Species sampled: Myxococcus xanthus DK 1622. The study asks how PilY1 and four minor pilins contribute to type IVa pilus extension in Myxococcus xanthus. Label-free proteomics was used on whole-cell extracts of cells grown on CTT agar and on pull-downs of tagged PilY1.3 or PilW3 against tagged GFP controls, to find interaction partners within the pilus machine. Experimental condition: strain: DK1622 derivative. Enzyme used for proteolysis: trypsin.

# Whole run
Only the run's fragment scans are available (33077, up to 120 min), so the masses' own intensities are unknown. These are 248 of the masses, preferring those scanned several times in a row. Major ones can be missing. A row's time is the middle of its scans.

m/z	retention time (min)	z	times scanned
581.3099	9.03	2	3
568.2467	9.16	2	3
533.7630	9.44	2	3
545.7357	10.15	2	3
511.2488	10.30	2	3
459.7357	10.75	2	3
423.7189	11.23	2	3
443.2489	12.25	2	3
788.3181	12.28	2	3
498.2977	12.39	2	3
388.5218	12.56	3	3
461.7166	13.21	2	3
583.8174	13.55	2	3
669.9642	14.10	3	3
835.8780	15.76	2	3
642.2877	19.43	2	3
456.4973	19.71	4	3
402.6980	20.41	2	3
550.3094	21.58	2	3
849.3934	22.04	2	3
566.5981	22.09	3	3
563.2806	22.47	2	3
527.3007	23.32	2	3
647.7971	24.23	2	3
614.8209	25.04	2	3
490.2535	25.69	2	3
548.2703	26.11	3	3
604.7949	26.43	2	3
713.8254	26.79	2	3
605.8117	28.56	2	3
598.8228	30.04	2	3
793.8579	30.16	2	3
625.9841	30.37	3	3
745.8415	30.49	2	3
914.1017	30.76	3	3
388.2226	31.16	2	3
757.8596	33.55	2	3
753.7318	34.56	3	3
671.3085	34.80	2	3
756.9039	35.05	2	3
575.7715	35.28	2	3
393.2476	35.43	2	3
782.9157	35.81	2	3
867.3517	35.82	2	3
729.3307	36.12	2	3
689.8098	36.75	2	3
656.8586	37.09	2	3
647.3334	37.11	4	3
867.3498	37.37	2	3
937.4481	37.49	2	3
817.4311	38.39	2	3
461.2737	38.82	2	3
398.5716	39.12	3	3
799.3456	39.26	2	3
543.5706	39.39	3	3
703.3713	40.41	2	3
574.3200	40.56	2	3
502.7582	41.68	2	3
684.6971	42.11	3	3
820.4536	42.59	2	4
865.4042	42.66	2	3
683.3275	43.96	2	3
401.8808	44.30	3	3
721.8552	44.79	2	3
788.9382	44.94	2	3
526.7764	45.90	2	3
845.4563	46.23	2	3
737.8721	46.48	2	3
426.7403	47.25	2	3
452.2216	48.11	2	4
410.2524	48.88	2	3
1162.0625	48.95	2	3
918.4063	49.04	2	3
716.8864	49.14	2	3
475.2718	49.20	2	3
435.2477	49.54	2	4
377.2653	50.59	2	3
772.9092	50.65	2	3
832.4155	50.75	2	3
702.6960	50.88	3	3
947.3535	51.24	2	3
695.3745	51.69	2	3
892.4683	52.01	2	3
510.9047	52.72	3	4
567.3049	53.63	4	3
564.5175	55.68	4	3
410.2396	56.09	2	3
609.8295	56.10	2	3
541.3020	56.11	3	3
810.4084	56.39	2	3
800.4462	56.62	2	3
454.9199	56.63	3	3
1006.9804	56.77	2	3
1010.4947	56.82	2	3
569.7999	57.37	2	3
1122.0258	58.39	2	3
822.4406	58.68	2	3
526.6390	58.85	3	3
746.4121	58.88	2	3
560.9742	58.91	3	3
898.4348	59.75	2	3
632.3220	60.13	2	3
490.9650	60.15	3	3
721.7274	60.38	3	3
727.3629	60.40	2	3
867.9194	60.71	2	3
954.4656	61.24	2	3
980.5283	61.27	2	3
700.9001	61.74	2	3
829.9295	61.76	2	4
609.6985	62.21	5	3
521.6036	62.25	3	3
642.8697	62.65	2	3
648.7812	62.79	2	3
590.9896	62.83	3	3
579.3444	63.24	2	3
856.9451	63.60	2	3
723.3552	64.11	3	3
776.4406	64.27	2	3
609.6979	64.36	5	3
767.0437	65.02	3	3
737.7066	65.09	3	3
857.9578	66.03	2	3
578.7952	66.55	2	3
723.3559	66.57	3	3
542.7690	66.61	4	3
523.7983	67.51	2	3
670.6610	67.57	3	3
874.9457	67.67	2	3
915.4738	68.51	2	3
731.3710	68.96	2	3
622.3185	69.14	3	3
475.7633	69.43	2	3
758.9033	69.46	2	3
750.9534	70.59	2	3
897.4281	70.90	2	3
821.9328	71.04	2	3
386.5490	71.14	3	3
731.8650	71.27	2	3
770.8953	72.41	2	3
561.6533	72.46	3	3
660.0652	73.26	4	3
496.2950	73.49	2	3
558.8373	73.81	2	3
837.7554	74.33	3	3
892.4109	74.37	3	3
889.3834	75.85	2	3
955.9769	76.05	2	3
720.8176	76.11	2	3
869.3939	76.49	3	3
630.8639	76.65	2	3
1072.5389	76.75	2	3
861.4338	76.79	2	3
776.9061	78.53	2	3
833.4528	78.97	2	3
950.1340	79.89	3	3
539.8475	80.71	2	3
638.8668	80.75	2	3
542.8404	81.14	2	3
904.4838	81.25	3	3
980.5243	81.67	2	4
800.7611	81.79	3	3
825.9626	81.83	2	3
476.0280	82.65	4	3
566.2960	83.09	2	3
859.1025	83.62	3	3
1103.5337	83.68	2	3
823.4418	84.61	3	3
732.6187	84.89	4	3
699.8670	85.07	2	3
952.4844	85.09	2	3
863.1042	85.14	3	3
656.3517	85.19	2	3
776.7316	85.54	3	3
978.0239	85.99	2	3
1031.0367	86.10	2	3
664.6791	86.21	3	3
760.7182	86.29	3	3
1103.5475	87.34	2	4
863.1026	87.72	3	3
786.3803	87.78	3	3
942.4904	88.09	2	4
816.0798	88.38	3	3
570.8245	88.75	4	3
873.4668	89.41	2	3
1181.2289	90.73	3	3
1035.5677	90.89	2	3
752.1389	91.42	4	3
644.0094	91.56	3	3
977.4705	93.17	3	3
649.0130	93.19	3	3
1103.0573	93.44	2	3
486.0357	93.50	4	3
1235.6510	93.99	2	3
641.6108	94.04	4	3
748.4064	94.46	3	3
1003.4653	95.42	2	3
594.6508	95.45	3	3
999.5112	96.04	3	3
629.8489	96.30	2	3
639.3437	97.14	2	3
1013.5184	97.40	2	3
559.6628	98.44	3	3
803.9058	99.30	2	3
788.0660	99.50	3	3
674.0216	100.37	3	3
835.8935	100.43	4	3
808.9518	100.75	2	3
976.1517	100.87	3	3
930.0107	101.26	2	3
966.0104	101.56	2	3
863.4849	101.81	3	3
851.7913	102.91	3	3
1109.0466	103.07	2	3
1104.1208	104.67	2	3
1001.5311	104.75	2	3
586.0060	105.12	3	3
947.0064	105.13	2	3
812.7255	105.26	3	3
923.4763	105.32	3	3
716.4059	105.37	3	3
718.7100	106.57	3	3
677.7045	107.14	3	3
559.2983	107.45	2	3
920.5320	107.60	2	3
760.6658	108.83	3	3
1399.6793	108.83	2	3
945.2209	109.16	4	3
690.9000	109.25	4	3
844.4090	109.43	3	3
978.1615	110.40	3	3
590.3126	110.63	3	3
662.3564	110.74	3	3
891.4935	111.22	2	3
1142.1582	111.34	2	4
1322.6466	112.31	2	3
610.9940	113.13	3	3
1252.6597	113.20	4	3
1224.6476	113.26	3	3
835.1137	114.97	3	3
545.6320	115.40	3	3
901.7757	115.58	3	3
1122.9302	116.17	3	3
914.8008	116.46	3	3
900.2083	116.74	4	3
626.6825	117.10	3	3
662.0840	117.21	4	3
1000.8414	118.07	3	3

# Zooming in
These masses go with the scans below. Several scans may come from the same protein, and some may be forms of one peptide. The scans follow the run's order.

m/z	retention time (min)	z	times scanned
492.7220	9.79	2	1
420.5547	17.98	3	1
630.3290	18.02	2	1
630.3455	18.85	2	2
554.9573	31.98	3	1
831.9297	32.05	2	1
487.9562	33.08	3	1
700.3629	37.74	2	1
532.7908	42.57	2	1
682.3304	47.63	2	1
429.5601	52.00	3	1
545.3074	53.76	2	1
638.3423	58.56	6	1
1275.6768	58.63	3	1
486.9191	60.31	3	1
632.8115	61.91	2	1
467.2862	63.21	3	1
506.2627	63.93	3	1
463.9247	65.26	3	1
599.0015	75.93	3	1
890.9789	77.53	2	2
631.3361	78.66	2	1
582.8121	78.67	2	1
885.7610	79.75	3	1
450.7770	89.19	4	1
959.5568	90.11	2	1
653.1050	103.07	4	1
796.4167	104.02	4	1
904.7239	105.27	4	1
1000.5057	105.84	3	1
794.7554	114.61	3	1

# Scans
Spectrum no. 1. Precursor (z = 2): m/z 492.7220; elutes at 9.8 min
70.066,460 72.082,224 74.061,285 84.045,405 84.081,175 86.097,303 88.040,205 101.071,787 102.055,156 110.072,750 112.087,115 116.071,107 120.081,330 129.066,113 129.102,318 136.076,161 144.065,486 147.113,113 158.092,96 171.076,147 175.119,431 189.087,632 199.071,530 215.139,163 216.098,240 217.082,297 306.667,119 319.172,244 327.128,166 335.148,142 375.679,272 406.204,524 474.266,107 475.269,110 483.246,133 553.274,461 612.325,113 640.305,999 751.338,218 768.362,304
Rank 1: DTQSFSGSR
Reliability: high
Could also be: none
From: Homoserine kinase (thrB, Q1D9D0)
Fragment assignments: y6 640.31 | Q immonium 101.07 | a2 189.09 | b2-H2O 199.07 | y4 406.20 | y5 553.27 | y1 175.12 | Q-NH3 immonium 84.05 | F immonium 120.08 | y7 768.36 | b2 217.08 | T immonium 74.06 | y7-H2O^2 375.68 | y3 319.17 | internal QS 216.10 | y7-NH3 751.34 | a1 88.04 | b3-H2O 327.13 | R-NH3 immonium 112.09 | y1-NH3 158.09

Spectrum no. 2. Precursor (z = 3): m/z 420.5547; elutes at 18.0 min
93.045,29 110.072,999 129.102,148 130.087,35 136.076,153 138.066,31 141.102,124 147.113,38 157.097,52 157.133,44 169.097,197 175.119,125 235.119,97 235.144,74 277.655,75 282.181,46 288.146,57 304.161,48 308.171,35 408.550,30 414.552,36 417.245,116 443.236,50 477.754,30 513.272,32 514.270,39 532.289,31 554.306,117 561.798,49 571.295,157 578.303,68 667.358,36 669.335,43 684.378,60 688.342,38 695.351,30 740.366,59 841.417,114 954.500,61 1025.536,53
Rank 1: HPALTADHLER
Reliability: high
Could also be: none
From: Homoserine kinase (thrB, Q1D9D0)
Fragment assignments: H immonium 110.07 | internal PA 169.10 | y1 175.12 | internal PA-CO 141.10 | y4 554.31 | y3 417.25 | y7 841.42 | b2 235.12 | y4^2 277.66 | y8 954.50 | y6 740.37 | b3-H2O 288.15 | y9 1025.54 | y10^2 561.80 | y2 304.16 | internal PAL 282.18 | y5 669.34 | b7-H2O 688.34 | precursor-H2O^3 414.55 | y9^2 513.27 | y8^2 477.75

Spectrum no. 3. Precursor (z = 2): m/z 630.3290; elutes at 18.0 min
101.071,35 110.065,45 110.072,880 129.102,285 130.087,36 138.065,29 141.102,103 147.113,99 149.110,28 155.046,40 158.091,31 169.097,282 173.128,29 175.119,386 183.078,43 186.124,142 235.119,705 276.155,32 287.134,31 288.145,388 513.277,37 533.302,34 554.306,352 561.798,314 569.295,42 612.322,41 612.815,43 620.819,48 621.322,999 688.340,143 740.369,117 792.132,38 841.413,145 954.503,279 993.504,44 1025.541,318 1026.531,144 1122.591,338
The same neutral mass as scan 2, in a different charge state and at about the same time. Shared peaks include scan 2's y1, y4, y6, y7, y8, y9, y9^2 and y10^2.
Rank 1: HPALTADHLER
Reliability: high
Could also be: none
From: Homoserine kinase (thrB, Q1D9D0)
Fragment assignments: precursor-H2O^2 621.32 | H immonium 110.07 | b2 235.12 | b3-H2O 288.15 | y1 175.12 | y4 554.31 | y10 1122.59 | y9 1025.54 | y10^2 561.80 | internal PA 169.10 | y8 954.50 | y7 841.41 | b7-H2O 688.34 | y6 740.37 | internal PA-CO 141.10 | internal PALTAD 569.30 | y9^2 513.28 | y2-NH3 287.13 | y1-NH3 158.09

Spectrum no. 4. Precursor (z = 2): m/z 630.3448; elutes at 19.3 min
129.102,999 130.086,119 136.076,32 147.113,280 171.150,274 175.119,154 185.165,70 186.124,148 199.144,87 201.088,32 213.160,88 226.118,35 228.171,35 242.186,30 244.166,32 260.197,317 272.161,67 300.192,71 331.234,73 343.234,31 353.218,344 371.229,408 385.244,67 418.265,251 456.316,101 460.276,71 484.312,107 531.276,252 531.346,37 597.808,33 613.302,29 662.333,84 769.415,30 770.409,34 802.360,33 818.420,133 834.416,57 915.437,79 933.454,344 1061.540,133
Rank 1: VVKDGVSDAELK
Reliability: high
Could also be: none
From: Peptidase, M16 (Pitrilysin) family (MXAN_0791, Q1DE69)
Fragment assignments: y1-H2O 129.10 | y3-H2O 371.23 | y9 933.45 | y2 260.20 | y1 147.11 | a2 171.15 | y10^2 531.28 | y10 1061.54 | y8 818.42 | y1-NH3 130.09 | b2 199.14 | y6 662.33 | y9-H2O 915.44 | y4 460.28 | internal VK 228.17 | internal AE 201.09 | y2-H2O 242.19

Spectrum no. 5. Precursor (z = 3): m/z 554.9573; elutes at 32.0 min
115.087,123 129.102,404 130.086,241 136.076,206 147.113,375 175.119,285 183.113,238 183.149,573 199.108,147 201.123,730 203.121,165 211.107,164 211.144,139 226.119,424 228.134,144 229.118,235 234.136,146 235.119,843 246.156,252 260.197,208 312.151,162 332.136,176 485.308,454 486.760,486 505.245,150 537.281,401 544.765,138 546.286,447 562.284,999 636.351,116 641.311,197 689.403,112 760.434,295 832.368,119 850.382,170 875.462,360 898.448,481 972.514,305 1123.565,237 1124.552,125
Rank 1: EVTPIPQGSINTNHR
Reliability: fairly high
Could also be: none
From: Homoserine kinase (thrB, Q1D9D0)
Fragment assignments: y10^2 562.28 | a2 201.12 | y8 898.45 | y1 175.12 | y10 1123.57 | b2 229.12 | y5 641.31 | b2-H2O 211.11 | y9-NH3^2 505.25

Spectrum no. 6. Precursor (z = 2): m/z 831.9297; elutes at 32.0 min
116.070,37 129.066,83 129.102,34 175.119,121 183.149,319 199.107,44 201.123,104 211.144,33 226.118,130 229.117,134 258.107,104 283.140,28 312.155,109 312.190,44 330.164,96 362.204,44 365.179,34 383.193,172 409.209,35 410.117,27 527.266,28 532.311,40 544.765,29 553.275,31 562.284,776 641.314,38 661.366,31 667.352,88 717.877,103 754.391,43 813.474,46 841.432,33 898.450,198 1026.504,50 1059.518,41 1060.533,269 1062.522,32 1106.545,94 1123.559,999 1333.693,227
The same neutral mass as scan 5, in a different charge state and at about the same time. Shared peaks include that scan's b2, y1, y5, y8, y10 and y10^2.
Rank 1: EVTPIPQGSINTNHR
Reliability: high
Could also be: none
From: Homoserine kinase (thrB, Q1D9D0)
Fragment assignments: y10 1123.56 | y10^2 562.28 | internal PI-CO 183.15 | y12 1333.69 | y8 898.45 | b2 229.12 | internal PQ 226.12 | y1 175.12 | b3-H2O 312.16 | a2 201.12 | y13^2 717.88 | b3 330.16 | y10-NH3 1106.55 | y12^2 667.35 | y9 1026.50 | internal TPI 312.19 | internal TP 199.11 | y6 754.39 | y5 641.31 | b4-H2O 409.21 | y7 841.43 | internal PI 211.14 | y10-H2O^2 553.28 | internal PQG 283.14 | y4 527.27

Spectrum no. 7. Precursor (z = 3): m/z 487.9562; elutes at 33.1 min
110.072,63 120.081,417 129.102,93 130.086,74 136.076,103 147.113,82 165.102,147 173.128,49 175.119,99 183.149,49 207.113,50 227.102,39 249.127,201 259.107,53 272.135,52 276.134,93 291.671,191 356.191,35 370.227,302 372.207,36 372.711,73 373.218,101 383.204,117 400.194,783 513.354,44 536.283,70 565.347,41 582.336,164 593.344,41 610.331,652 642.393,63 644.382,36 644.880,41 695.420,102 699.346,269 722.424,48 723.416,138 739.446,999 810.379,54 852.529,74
Rank 1: DRQPLIPERPIK
Reliability: high
Could also be: none
From: NADH-quinone oxidoreductase subunit C (nuoC, Q1D8S6)
Fragment assignments: y6 739.45 | b3 400.19 | b5 610.33 | y6^2 370.23 | b4^2 249.13 | a5 582.34 | b6 723.42 | internal PER 383.20 | a6 695.42 | y1-H2O 129.10 | y1 147.11 | y7 852.53 | y1-NH3 130.09 | y5 642.39 | b2 272.14 | y6-NH3 722.42 | y4 513.35 | internal PERPI 593.34 | internal PE 227.10

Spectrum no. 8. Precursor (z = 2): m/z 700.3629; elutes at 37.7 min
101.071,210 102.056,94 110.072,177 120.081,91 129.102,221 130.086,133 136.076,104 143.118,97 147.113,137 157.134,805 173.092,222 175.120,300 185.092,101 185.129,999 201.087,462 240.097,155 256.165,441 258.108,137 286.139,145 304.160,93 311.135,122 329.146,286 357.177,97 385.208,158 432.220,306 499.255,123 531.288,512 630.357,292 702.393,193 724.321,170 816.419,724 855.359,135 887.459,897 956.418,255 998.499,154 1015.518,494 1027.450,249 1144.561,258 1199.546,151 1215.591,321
Rank 1: ALAEQADAVVQER
Reliability: high
Could also be: none
From: Transcriptional regulator, MarR family (MXAN_6833, Q1CXC3)
Fragment assignments: b2 185.13 | y8 887.46 | a2 157.13 | y7 816.42 | y4 531.29 | y9 1015.52 | internal AE 201.09 | b3 256.17 | y11 1215.59 | y3 432.22 | y1 175.12 | y5 630.36 | internal AEQ 329.15 | y10 1144.56 | internal AE-CO 173.09 | Q immonium 101.07 | b4 385.21 | internal EQ-H2O 240.10 | y9-NH3 998.50 | internal DAV 286.14 | internal EQ 258.11 | y9-H2O^2 499.26 | internal AEQ-H2O 311.14 | internal VQE 357.18 | E immonium 102.06 | y2 304.16

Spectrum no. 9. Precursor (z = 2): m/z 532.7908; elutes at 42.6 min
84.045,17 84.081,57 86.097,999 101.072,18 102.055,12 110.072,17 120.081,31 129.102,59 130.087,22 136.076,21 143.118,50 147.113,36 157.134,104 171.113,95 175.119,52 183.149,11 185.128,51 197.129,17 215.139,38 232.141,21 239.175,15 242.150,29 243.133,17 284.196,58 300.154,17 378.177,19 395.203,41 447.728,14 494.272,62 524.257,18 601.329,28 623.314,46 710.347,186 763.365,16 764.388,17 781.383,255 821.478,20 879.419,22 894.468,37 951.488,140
Rank 1: IGIASEVYGR
Reliability: high
Could also be: none
From: Transcriptional regulator (MXAN_6103, Q1CZD5)
Fragment assignments: L/I immonium 86.10 | y7 781.38 | y6 710.35 | y9 951.49 | internal IA-CO 157.13 | b2 171.11 | y4 494.27 | b3 284.20 | y1 175.12 | internal IA 185.13 | a2 143.12 | y5 623.31 | y3 395.20 | y8 894.47 | internal GIA 242.15 | y2 232.14 | Y immonium 136.08 | y3-NH3 378.18 | E-H2O immonium 84.05 | E immonium 102.06

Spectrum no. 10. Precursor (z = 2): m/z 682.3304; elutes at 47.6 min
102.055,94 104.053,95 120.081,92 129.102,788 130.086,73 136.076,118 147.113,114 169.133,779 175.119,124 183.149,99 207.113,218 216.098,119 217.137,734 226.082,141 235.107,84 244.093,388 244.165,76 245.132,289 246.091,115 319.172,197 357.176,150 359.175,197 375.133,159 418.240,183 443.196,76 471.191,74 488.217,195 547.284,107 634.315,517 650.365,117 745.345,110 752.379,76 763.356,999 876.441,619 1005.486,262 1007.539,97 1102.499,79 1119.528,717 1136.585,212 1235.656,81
Rank 1: LMNEIESEVSGR
Reliability: high
Could also be: none
From: Biotin carboxyl carrier protein of acetyl-CoA carboxylase (accB, Q1D0B8)
Fragment assignments: y7 763.36 | a2 217.14 | y10 1119.53 | y8 876.44 | y6 634.32 | internal NE 244.09 | b2 245.13 | y9 1005.49 | b3 359.18 | y3 319.17 | b4 488.22 | y4 418.24 | internal MNE 375.13 | internal NEI 357.18 | internal NE-H2O 226.08 | y1 175.12 | internal NE-CO 216.10 | internal MN 246.09 | y7-H2O 745.35 | y5 547.28 | M immonium 104.05 | E immonium 102.06 | y10-NH3 1102.50 | b4-NH3 471.19

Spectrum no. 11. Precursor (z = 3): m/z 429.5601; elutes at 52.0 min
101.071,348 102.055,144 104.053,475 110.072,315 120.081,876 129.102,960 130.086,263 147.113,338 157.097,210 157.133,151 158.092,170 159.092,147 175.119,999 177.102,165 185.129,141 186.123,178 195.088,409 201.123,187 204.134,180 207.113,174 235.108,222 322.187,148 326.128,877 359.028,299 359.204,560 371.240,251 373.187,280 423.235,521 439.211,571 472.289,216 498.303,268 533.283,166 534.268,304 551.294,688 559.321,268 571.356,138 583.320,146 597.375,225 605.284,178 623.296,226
Rank 1: GHMLPSIQTFR
Reliability: high
Could also be: none
From: Transcriptional regulator (MXAN_6103, Q1CZD5)
Fragment assignments: y1 175.12 | b3 326.13 | F immonium 120.08 | y4 551.29 | b4 439.21 | y3 423.24 | M immonium 104.05 | b2 195.09 | Q immonium 101.07 | H immonium 110.07 | y4-NH3 534.27 | b6 623.30 | internal SI 201.12 | b6-H2O 605.28 | y1-NH3 158.09 | y4-H2O 533.28 | y2 322.19
Another precursor seems to contribute: LRVEVMSLPSR (3+), giving y3 359.20 | y4 472.29 | b4 498.30 | y5 559.32 | b5 597.38

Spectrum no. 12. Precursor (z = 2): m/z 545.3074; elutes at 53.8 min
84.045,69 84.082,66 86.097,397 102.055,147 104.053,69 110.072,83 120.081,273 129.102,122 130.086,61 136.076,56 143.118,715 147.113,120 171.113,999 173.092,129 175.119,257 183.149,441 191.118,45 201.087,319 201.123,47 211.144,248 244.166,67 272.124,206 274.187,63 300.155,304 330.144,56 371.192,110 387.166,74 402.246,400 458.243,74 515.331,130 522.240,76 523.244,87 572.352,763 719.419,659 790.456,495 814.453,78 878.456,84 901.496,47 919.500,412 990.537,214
Rank 1: VAEAFGLGAVR
Reliability: high
Could also be: none
From: Homoserine kinase (thrB, Q1D9D0)
Fragment assignments: b2 171.11 | y6 572.35 | a2 143.12 | y7 719.42 | y8 790.46 | y9 919.50 | y4 402.25 | L/I immonium 86.10 | internal AE 201.09 | b3 300.16 | F immonium 120.08 | y1 175.12 | y10 990.54 | internal AEA 272.12 | E immonium 102.06 | y5 515.33 | internal AE-CO 173.09 | b4 371.19 | E-H2O immonium 84.05 | y2 274.19 | y9-H2O 901.50

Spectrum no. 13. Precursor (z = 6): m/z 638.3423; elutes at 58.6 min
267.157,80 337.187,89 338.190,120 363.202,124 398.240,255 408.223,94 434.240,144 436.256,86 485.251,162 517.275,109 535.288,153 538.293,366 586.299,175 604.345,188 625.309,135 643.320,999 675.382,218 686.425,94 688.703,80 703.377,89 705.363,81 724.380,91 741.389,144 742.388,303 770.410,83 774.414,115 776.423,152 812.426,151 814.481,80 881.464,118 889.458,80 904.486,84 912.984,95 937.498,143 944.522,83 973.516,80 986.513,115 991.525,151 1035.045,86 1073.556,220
Rank 1: VAAPPPAATPAAPAPAAEKPVEKPGHQVTSPFVGTFYR
Reliability: fairly high
Could also be: none
From: Biotin carboxyl carrier protein of acetyl-CoA carboxylase (accB, Q1D0B8)
Fragment assignments: y5 643.32 | y6 742.39 | b8 675.38 | b7 604.35 | y4 586.30 | y3 485.25 | internal PPPAAT 535.29 | internal PPPAA 434.24 | y26^3 937.50 | y5-H2O 625.31 | internal APPP 363.20 | y24^3 881.46 | y8 986.51 | internal PAAPA 408.22 | y6-H2O 724.38 | internal AAPP 337.19 | b5 436.26 | b11 944.52 | y7 889.46

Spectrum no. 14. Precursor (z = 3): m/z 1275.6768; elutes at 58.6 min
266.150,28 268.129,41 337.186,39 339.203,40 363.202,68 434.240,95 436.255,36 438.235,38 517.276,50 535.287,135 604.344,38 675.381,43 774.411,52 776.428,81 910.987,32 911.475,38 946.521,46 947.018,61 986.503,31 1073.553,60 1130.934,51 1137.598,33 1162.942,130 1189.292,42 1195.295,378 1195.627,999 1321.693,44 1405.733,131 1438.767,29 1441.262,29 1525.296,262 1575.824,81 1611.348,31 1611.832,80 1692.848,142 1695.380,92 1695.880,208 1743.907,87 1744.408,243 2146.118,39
The same neutral mass as scan 13, in a different charge state and at about the same time. Recurring here: scan 13's b5, b7, b8 and y8.
Rank 1: VAAPPPAATPAAPAPAAEKPVEKPGHQVTSPFVGTFYR
Reliability: fairly high
Could also be: none
From: Biotin carboxyl carrier protein of acetyl-CoA carboxylase (accB, Q1D0B8)
Fragment assignments: y35^3 13C 1195.63 | y35^3 1195.30 | y29^2 1525.30 | b36^2 1744.41 | y33^2 13C 1695.88 | y15 1692.85 | internal PPPAAT 535.29 | y26^2 1405.73 | internal PPPAA 434.24 | y33^2 1695.38 | y34^2 1743.91 | b9 776.43 | y30^2 1575.82 | b34-NH3^2 1611.83 | internal APPP 363.20 | y9 1073.55 | y24^2 1321.69 | b8 675.38 | b4 339.20 | internal AAPP 337.19 | y19 2146.12 | b7 604.34 | internal PPAAT 438.24 | b5 436.26 | y20^2 1137.60 | y16^2 910.99 | y31^2 1611.35 | y8 986.50 | y27^2 1441.26 | internal APP 266.15

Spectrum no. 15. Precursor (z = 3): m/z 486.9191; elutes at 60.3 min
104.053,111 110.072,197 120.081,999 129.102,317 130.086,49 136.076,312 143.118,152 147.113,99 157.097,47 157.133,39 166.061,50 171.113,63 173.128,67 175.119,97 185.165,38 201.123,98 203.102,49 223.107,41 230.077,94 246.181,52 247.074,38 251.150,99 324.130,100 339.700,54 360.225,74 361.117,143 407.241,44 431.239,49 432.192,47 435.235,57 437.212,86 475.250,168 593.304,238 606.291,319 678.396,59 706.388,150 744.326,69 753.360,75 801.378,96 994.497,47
Rank 1: GVIHADLFMDNVK
Reliability: high
Could also be: none
From: Homoserine kinase (thrB, Q1D9D0)
Fragment assignments: F immonium 120.08 | y5 606.29 | a2 129.10 | b6 593.30 | H immonium 110.07 | y4 475.25 | b7 706.39 | internal MDN 361.12 | M immonium 104.05 | internal HAD 324.13 | internal IH 251.15 | y1 147.11 | internal DN 230.08 | internal IHAD 437.21 | y6 753.36 | y3 360.23 | a7 678.40 | y2 246.18 | y1-NH3 130.09 | b2 157.10 | b4 407.24 | internal MD 247.07

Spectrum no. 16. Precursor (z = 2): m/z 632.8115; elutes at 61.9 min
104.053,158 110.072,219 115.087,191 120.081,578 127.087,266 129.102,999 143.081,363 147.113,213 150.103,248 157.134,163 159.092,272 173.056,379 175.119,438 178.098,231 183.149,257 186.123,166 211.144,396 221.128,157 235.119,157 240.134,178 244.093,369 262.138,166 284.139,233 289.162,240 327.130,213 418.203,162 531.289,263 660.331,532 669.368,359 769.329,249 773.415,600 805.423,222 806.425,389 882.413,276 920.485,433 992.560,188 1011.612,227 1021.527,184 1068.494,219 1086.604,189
Rank 1: DGATFLELEGGR
Reliability: high
Could also be: none
From: Homoserine kinase (thrB, Q1D9D0)
Fragment assignments: y7 773.42 | F immonium 120.08 | y6 660.33 | y1 175.12 | y8 920.49 | b2 173.06 | b3 244.09 | y5 531.29 | y3 289.16 | b4-H2O 327.13 | y9 1021.53 | y4 418.20

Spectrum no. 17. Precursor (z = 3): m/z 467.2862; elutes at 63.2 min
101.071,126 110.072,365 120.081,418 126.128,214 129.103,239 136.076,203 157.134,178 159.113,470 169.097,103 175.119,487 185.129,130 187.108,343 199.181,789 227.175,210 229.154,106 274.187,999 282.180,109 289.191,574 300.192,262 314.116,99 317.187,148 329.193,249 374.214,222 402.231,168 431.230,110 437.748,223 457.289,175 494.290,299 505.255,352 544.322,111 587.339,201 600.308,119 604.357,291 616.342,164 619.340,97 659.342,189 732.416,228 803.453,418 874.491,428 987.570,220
Rank 1: ILSVLAAQFKPRG
Reliability: high
Could also be: none
From: Transcriptional regulator (MXAN_6103, Q1CZD5)
Fragment assignments: a2 199.18 | y8 874.49 | y7 803.45 | F immonium 120.08 | y9^2 494.29 | y5 604.36 | internal LSV 300.19 | y3 329.19 | y6 732.42 | y8^2 437.75 | y9 987.57 | b2 227.18 | y11^2 587.34 | y4 457.29 | y7^2 402.23 | Q immonium 101.07 | internal LSV-H2O 282.18

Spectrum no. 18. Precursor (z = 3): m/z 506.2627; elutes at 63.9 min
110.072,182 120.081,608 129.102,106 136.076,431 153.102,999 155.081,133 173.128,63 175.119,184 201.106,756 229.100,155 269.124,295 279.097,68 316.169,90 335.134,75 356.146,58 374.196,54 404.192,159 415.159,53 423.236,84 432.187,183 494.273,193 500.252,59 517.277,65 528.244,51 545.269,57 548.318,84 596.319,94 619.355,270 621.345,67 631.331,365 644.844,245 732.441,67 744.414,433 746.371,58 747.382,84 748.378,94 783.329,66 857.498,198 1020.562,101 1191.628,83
Rank 1: PMPGNYILHATFR
Reliability: fairly high
Could also be: none
Fragment assignments: a2 201.11 | F immonium 120.08 | y6 744.41 | Y immonium 136.08 | y5 631.33 | internal PGN 269.12 | y11^2 644.84 | y7 857.50 | y4 494.27 | y1 175.12 | internal PGNY 432.19 | H immonium 110.07 | b2 229.10 | internal PG 155.08 | y8 1020.56 | y10^2 596.32 | y5^2 316.17 | y3 423.24 | y10 1191.63 | internal GNY 335.13 | internal PGNYI 545.27

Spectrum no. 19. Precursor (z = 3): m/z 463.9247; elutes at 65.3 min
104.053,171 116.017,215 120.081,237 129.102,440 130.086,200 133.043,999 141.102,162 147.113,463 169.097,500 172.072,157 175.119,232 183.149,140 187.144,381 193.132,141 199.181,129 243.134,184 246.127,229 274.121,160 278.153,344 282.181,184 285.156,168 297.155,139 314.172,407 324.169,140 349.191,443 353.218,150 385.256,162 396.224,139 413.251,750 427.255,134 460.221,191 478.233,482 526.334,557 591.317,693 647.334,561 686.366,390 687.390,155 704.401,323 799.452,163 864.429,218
Rank 1: KGQVLC(cam)IIEAMK
Reliability: high
Could also be: none
From: Biotin carboxyl carrier protein of acetyl-CoA carboxylase (accB, Q1D0B8)
Fragment assignments: C(cam) immonium 133.04 | b4 413.25 | y5 591.32 | b5 526.33 | b2-NH3 169.10 | y4 478.23 | y1 147.11 | y3 349.19 | y1-H2O 129.10 | internal IEA 314.17 | b6 686.37 | y2 278.15 | y6 704.40 | internal LC(cam)-CO 246.13 | y7 864.43 | y1-NH3 130.09 | y4-H2O 460.22 | internal IE 243.13 | M immonium 104.05 | internal GQV 285.16 | b7 799.45 | a4 385.26 | internal LC(cam) 274.12 | b3-NH3 297.16 | b4-NH3 396.22 | internal IIEA 427.26

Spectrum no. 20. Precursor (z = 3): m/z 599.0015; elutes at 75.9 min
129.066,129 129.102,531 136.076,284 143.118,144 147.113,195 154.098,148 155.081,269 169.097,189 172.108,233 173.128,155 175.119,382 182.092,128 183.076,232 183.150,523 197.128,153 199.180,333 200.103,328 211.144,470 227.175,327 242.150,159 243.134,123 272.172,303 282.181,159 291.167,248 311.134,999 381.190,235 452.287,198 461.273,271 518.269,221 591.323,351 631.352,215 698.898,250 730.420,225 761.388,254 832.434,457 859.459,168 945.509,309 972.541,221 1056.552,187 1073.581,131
Rank 1: QAQAPLIQLAYHGISGK
Reliability: high
Could also be: none
From: Peptidase, M16 (Pitrilysin) family (MXAN_0791, Q1DE69)
Fragment assignments: b3-NH3 311.13 | y1-H2O 129.10 | internal PL-CO 183.15 | internal PL 211.14 | y8 832.43 | b6-H2O 591.32 | b2 200.10 | y9 945.51 | Y immonium 136.08 | y5 461.27 | y7 761.39 | y13^2 698.90 | y3 291.17 | b4-H2O 381.19 | a2 172.11 | b2-NH3 183.08 | internal PLIQ 452.29 | y1 147.11 | internal AP 169.10 | y10-NH3 1056.55 | internal IQ 242.15 | internal APL 282.18 | y10 1073.58 | b2-H2O 182.09
Another precursor seems to contribute: LLLEVLASQGR (2+), giving y1 175.12 | b2 227.18 | y5 518.27 | y6 631.35 | y7 730.42 | y8 859.46

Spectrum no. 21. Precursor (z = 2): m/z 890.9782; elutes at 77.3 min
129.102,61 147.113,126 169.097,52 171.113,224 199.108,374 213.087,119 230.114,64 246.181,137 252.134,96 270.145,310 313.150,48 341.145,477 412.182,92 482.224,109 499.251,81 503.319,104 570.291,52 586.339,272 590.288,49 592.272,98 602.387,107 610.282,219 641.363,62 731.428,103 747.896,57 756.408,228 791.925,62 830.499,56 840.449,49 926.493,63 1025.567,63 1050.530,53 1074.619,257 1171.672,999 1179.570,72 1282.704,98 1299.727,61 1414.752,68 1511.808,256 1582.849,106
Rank 1: TPAPDQPPFVEVGSIVK
Reliability: high
Could also be: none
From: Biotin carboxyl carrier protein of acetyl-CoA carboxylase (accB, Q1D0B8)
Fragment assignments: y11 1171.67 | internal PDQ 341.15 | b2 199.11 | b3 270.15 | y11^2 586.34 | y10 1074.62 | y14 1511.81 | y14^2 756.41 | a2 171.11 | b6 610.28 | y2 246.18 | y1 147.11 | internal PD 213.09 | b5 482.22 | y6 602.39 | y15 1582.85 | y5 503.32 | y7 731.43 | y12-NH3 1282.70 | b6-H2O 592.27 | b3-H2O 252.13 | internal APDQ 412.18 | b11 1179.57 | y13 1414.75 | y12-H2O^2 641.36 | y15^2 791.93 | y1-H2O 129.10 | y12 1299.73 | y14-NH3^2 747.90 | y8 830.50 | b10 1050.53 | internal PPFVE 570.29 | internal PA 169.10 | y16^2 840.45

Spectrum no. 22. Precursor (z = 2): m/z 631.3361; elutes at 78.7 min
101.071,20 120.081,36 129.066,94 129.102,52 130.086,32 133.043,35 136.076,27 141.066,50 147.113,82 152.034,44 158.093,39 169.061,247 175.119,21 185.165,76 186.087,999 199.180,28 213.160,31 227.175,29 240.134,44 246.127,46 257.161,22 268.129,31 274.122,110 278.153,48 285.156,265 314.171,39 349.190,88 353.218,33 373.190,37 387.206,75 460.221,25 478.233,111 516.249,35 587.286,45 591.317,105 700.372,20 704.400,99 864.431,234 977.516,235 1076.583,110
Compared with scan 19, the neutral mass is about 128.09 Da lighter. Recurring here: that scan's y1, y2, y3, y4, y5, y6 and y7. Shifted by that mass: scan 19's b4 to 285.16 (b3 here).
Rank 1: GQVLC(cam)IIEAMK
Reliability: high
Could also be: none
From: Biotin carboxyl carrier protein of acetyl-CoA carboxylase (accB, Q1D0B8)
Fragment assignments: b2 186.09 | b3 285.16 | b2-NH3 169.06 | y8 977.52 | y7 864.43 | y4 478.23 | y9 1076.58 | internal LC(cam) 274.12 | y5 591.32 | y6 704.40 | y3 349.19 | y1 147.11 | internal VL-CO 185.17 | internal LC(cam)I 387.21 | y1-H2O 129.10 | y2 278.15 | internal LC(cam)-CO 246.13 | a2 158.09 | internal IEA 314.17 | internal VLC(cam) 373.19 | internal C(cam)IIE 516.25 | C(cam) immonium 133.04 | y1-NH3 130.09 | b3-NH3 268.13 | internal VL 213.16 | internal II 227.18 | internal II-CO 199.18 | y4-H2O 460.22 | a3 257.16 | Q immonium 101.07

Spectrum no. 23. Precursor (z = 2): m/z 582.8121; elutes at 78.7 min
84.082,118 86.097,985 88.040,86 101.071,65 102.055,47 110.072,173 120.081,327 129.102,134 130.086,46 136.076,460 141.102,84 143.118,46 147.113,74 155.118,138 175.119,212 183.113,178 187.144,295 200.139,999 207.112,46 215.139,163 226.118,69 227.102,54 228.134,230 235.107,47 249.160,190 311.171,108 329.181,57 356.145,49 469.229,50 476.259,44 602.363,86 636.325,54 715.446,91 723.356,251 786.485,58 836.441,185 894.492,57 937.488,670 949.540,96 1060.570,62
Rank 1: NITLSQFWR
Reliability: high
Could also be: none
From: Peptidase, M16 (Pitrilysin) family (MXAN_0791, Q1DE69)
Fragment assignments: a2 200.14 | L/I immonium 86.10 | y7 937.49 | F immonium 120.08 | internal IT-CO 187.14 | y5 723.36 | b2 228.13 | y1 175.12 | y6 836.44 | internal IT 215.14 | b3-H2O 311.17 | Q immonium 101.07 | b3 329.18 | y4 636.33

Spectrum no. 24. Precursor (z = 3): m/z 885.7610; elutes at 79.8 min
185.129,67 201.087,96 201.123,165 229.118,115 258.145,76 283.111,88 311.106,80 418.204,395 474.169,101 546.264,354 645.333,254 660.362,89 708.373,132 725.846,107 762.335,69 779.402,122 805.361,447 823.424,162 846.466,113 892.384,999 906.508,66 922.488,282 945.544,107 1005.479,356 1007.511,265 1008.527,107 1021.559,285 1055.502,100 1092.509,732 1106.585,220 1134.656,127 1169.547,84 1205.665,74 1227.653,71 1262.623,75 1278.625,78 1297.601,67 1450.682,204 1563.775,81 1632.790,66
Rank 1: AEGSLLHAIDVGDDGLSLSC(cam)VQGGER
Reliability: high
Could also be: none
From: Lipoprotein (MXAN_3102, Q1D7R8)
Fragment assignments: y8 892.38 | y10 1092.51 | y7 805.36 | y4 418.20 | y9 1005.48 | y5 546.26 | b10 1007.51 | y6 645.33 | b11 1106.59 | b15 1450.68 | internal SL 201.12 | b7 708.37 | b8 779.40 | internal ID 229.12 | b15^2 725.85 | b21^2 1055.50 | b2 201.09 | b16 1563.78 | b13 1278.63 | internal GSL 258.15 | y12 1262.62 | internal AI 185.13 | b17-H2O 1632.79

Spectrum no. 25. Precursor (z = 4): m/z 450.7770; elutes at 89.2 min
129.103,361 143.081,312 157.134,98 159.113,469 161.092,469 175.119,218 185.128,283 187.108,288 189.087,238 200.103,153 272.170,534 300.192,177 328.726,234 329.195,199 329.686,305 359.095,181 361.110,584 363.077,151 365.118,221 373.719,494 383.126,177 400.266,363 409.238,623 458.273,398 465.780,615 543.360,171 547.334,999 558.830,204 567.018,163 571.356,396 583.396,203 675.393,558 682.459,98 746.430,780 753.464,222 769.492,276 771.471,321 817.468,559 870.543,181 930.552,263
Rank 1: TSIRILSVLAAQFKPR
Reliability: high
Could also be: none
From: Transcriptional regulator (MXAN_6103, Q1CZD5)
Fragment assignments: y4 547.33 | y6 746.43 | y7^2 409.24 | y8^2 465.78 | y7 817.47 | y5 675.39 | y2 272.17 | y6^2 373.72 | internal SV-CO 159.11 | a2 161.09 | b4 458.27 | b5 571.36 | y3 400.27 | b7 771.47 | internal AA 143.08 | y5-NH3^2 329.69 | internal SV 187.11 | internal LA 185.13 | y8 930.55 | b2 189.09 | b7-H2O 753.46 | y1 175.12 | y10^2 558.83 | b8 870.54 | internal LSV 300.19 | a5 543.36 | y15^3 567.02 | internal AQ 200.10 | internal LA-CO 157.13

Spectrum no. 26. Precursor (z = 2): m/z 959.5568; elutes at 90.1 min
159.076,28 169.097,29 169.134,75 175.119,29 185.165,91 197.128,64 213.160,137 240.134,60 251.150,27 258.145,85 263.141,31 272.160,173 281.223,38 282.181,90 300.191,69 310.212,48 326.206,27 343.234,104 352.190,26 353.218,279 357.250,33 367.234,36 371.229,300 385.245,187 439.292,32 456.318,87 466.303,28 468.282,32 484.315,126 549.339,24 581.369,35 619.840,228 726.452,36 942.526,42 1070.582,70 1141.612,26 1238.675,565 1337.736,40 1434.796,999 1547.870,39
Rank 1: IVSALPVPAGASELEVIPR
Reliability: high
Could also be: none
From: Lipoprotein (MXAN_3102, Q1D7R8)
Fragment assignments: b15 1434.80 | y12 1238.68 | b4 371.23 | b4-H2O 353.22 | y12^2 619.84 | internal SAL 272.16 | b2 213.16 | b5 484.32 | a4 343.23 | a2 185.17 | b3-H2O 282.18 | a5 456.32 | internal VSA 258.15 | internal PV-CO 169.13 | y10 1070.58 | b3 300.19 | internal PV 197.13 | internal VSA-H2O 240.13 | internal LPV 310.21 | y8 942.53 | y13 1337.74 | y15 1547.87 | y6 726.45 | b6 581.37 | y1 175.12 | internal PA 169.10 | internal SA 159.08 | b5-H2O 466.30 | y11 1141.61

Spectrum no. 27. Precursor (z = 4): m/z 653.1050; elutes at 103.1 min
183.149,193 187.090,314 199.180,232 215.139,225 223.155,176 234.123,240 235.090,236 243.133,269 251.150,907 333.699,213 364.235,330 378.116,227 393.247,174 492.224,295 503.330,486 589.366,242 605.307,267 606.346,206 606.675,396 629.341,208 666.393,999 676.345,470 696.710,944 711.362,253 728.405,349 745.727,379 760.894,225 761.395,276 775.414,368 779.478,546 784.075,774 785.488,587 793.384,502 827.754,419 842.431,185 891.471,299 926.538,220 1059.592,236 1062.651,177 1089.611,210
Rank 1: LHLAENDPRFEVVYFLYSLKR
Reliability: fairly high
Could also be: none
From: NADH-quinone oxidoreductase subunit C (nuoC, Q1D8S6)
Fragment assignments: y5 666.39 | b2 251.15 | y6 779.48 | b7 793.38 | y4 503.33 | y14^3 13C 606.68 | internal PRFEVV 728.41 | b3 364.24 | b13^2 13C 761.40 | b12^2 711.36 | b13^2 760.89 | y7 926.54 | y5^2 333.70 | y8 1089.61 | internal PRFEV 629.34 | y14^3 606.35 | b14^2 842.43 | a2 223.16

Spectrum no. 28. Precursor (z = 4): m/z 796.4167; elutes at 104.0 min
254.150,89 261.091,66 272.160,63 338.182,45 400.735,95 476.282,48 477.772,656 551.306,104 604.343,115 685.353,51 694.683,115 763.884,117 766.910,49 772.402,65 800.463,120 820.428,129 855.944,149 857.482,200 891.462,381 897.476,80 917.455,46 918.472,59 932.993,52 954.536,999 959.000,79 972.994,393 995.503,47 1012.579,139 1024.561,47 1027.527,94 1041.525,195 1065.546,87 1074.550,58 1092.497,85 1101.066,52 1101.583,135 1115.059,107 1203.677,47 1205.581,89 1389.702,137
Rank 1: SADDLRFESALLAHLAAYHFPGPVQVTTR
Reliability: high
Could also be: none
From: Homoserine kinase (thrB, Q1D9D0)
Fragment assignments: y9 954.54 | y9^2 477.77 | b18^2 972.99 | b17^2 891.46 | y8 857.48 | b19^2 1041.53 | b16^2 855.94 | b13 1389.70 | b15^2 820.43 | y7 800.46 | b14^2 763.88 | y5 604.34 | b19^3 694.68 | b20^2 1115.06 | y10^2 551.31 | y7^2 400.74 | b11 1205.58 | internal GPV 254.15 | b10 1092.50 | y16^2 897.48 | y14^2 772.40 | internal SAL 272.16 | y17^2 932.99 | y4 476.28

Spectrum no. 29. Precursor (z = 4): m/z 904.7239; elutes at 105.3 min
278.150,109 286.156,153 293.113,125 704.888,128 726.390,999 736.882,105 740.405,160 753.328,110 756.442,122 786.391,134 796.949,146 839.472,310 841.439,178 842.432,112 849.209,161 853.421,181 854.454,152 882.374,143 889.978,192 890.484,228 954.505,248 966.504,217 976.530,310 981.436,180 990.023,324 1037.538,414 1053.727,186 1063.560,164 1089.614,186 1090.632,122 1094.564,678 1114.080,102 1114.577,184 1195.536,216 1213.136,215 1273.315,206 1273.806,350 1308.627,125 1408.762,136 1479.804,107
Rank 1: VWVTHTELAGPPTTFAEADLAGYVLHLPAANPTR
Reliability: high
Could also be: none
From: Lipoprotein (MXAN_3102, Q1D7R8)
Fragment assignments: y7 726.39 | b10 1094.56 | b9 1037.54 | y19^2 990.02 | y9 976.53 | y8 839.47 | y18^2 954.51 | y17^2 13C 890.48 | b8 966.50 | y23^2 1213.14 | y17^2 889.98 | y10 1089.61 | y21^2 13C 1114.58 | b7 853.42 | y24^3 841.44 | y20^2 1063.56 | y14^2 740.41 | b2 286.16 | y16^2 854.45 | y15^2 796.95 | y13 1408.76 | y13^2 704.89 | y14 1479.80 | b14-H2O^2 736.88 | y21^2 1114.08

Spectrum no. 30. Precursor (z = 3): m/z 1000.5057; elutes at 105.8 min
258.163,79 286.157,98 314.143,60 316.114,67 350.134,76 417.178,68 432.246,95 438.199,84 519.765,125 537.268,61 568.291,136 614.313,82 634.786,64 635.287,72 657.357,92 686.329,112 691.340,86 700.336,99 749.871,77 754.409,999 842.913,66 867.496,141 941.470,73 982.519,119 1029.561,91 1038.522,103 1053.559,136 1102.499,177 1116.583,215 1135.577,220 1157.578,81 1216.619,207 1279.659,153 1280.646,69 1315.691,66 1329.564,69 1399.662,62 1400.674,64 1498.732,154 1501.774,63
Rank 1: VNTHFSPGFDPSLVWVYADLPPGADVAK
Reliability: fairly high
Could also be: none
From: Peptidase, M16 (Pitrilysin) family (MXAN_0791, Q1DE69)
Fragment assignments: y8 754.41 | y12 1216.62 | b10 1102.50 | b14 1498.73 | y9 867.50 | y11 1053.56 | y10 982.52 | b6 686.33 | b13^2 700.34 | internal VW 286.16 | y4 432.25 | y7 657.36 | b13-H2O^2 691.34 | internal PPGAD 438.20 | y22^2 1157.58 | b14^2 749.87 | internal YAD 350.13 | b12-NH3^2 635.29 | internal PGFD 417.18 | b15^2 842.91 | y13 1315.69 | b12-H2O^2 634.79 | b13 13C 1400.67 | y14 1501.77 | b13 1399.66 | internal PPGADV 537.27

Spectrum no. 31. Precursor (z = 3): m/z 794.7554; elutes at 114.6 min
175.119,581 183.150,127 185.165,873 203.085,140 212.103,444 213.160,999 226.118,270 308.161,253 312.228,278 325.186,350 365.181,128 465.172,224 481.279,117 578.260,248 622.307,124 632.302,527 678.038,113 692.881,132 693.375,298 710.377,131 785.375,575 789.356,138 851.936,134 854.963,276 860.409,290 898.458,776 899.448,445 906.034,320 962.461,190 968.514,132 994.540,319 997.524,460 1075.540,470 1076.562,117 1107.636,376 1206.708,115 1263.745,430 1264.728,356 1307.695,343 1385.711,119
Rank 1: VIVWPDHDIPNVVLYNWFR
Reliability: high
Could also be: none
From: Peptidase, M16 (Pitrilysin) family (MXAN_0791, Q1DE69)
Fragment assignments: b2 213.16 | a2 185.17 | y6 898.46 | y1 175.12 | y5 785.38 | b9 1075.54 | y7 997.52 | internal PN 212.10 | internal IPN 325.19 | y10 1307.70 | b12^2 693.38 | b3 312.23 | internal PDHDI 578.26 | internal PDHD 465.17 | b8 962.46 | b6 710.38 | y4 622.31 | b12 1385.71 | y17-H2O^2 1076.56

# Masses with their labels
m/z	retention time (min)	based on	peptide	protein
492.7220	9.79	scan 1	DTQSFSGSR	thrB
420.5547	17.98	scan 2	HPALTADHLER	thrB
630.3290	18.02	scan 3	HPALTADHLER	thrB
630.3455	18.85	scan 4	VVKDGVSDAELK	Peptidase, M16 (Pitrilysin) family (Q1DE69)
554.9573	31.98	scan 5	EVTPIPQGSINTNHR	thrB
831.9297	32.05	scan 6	EVTPIPQGSINTNHR	thrB
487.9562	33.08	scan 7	DRQPLIPERPIK	nuoC
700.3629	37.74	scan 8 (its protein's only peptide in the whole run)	ALAEQADAVVQER	Transcriptional regulator, MarR family (Q1CXC3) (rests on one peptide)
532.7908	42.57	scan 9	IGIASEVYGR	Transcriptional regulator (Q1CZD5)
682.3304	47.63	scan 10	LMNEIESEVSGR	accB
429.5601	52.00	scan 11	GHMLPSIQTFR	Transcriptional regulator (Q1CZD5)
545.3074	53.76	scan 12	VAEAFGLGAVR	thrB
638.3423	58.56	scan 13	VAAPPPAATPAAPAPAAEKPVEKPGHQVTSPFVGTFYR	accB
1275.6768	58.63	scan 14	VAAPPPAATPAAPAPAAEKPVEKPGHQVTSPFVGTFYR	accB
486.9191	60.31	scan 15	GVIHADLFMDNVK	thrB
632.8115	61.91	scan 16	DGATFLELEGGR	thrB
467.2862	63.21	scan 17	ILSVLAAQFKPRG	Transcriptional regulator (Q1CZD5)
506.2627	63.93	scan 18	PMPGNYILHATFR	-
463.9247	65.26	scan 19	KGQVLC(cam)IIEAMK	accB
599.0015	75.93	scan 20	QAQAPLIQLAYHGISGK	Peptidase, M16 (Pitrilysin) family (Q1DE69)
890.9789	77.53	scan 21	TPAPDQPPFVEVGSIVK	accB
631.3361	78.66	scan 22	GQVLC(cam)IIEAMK	accB
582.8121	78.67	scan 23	NITLSQFWR	Peptidase, M16 (Pitrilysin) family (Q1DE69)
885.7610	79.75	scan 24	AEGSLLHAIDVGDDGLSLSC(cam)VQGGER	Lipoprotein (Q1D7R8)
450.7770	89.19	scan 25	TSIRILSVLAAQFKPR	Transcriptional regulator (Q1CZD5)
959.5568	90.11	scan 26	IVSALPVPAGASELEVIPR	Lipoprotein (Q1D7R8)
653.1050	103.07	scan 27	LHLAENDPRFEVVYFLYSLKR	nuoC
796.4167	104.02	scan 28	SADDLRFESALLAHLAAYHFPGPVQVTTR	thrB
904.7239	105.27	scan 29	VWVTHTELAGPPTTFAEADLAGYVLHLPAANPTR	Lipoprotein (Q1D7R8)
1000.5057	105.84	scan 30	VNTHFSPGFDPSLVWVYADLPPGADVAK	Peptidase, M16 (Pitrilysin) family (Q1DE69)
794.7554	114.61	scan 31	VIVWPDHDIPNVVLYNWFR	Peptidase, M16 (Pitrilysin) family (Q1DE69)

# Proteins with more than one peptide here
- Scans 1, 2, 3, 5, 6, 12, 15, 16 and 28: 7 peptides of Homoserine kinase (thrB, Q1D9D0). These scans cover residues 15-40, 57-97, 111-121, 132-140 and 189-201 of its 323 residues.
- Scans 4, 20, 23, 30 and 31: 5 peptides of Peptidase, M16 (Pitrilysin) family (MXAN_0791, Q1DE69). These scans cover residues 71-89, 294-310, 346-373, 385-396 and 400-408 of its 484 residues.
- Scans 7 and 27: 2 peptides of NADH-quinone oxidoreductase subunit C (nuoC, Q1D8S6). These scans cover residues 43-63 and 133-144 of its 156 residues.
- Scans 9, 11, 17 and 25: 4 peptides of Transcriptional regulator (MXAN_6103, Q1CZD5). These scans cover residues 31-40, 44-54 and 105-121 of its 121 residues.
- Scans 10, 13, 14, 19, 21 and 22: 5 peptides of Biotin carboxyl carrier protein of acetyl-CoA carboxylase (accB, Q1D0B8). These scans cover residues 97-175 of its 199 residues.
- Scans 24, 26 and 29: 3 peptides of Lipoprotein (MXAN_3102, Q1D7R8). These scans cover residues 177-202, 241-274 and 411-429 of its 538 residues.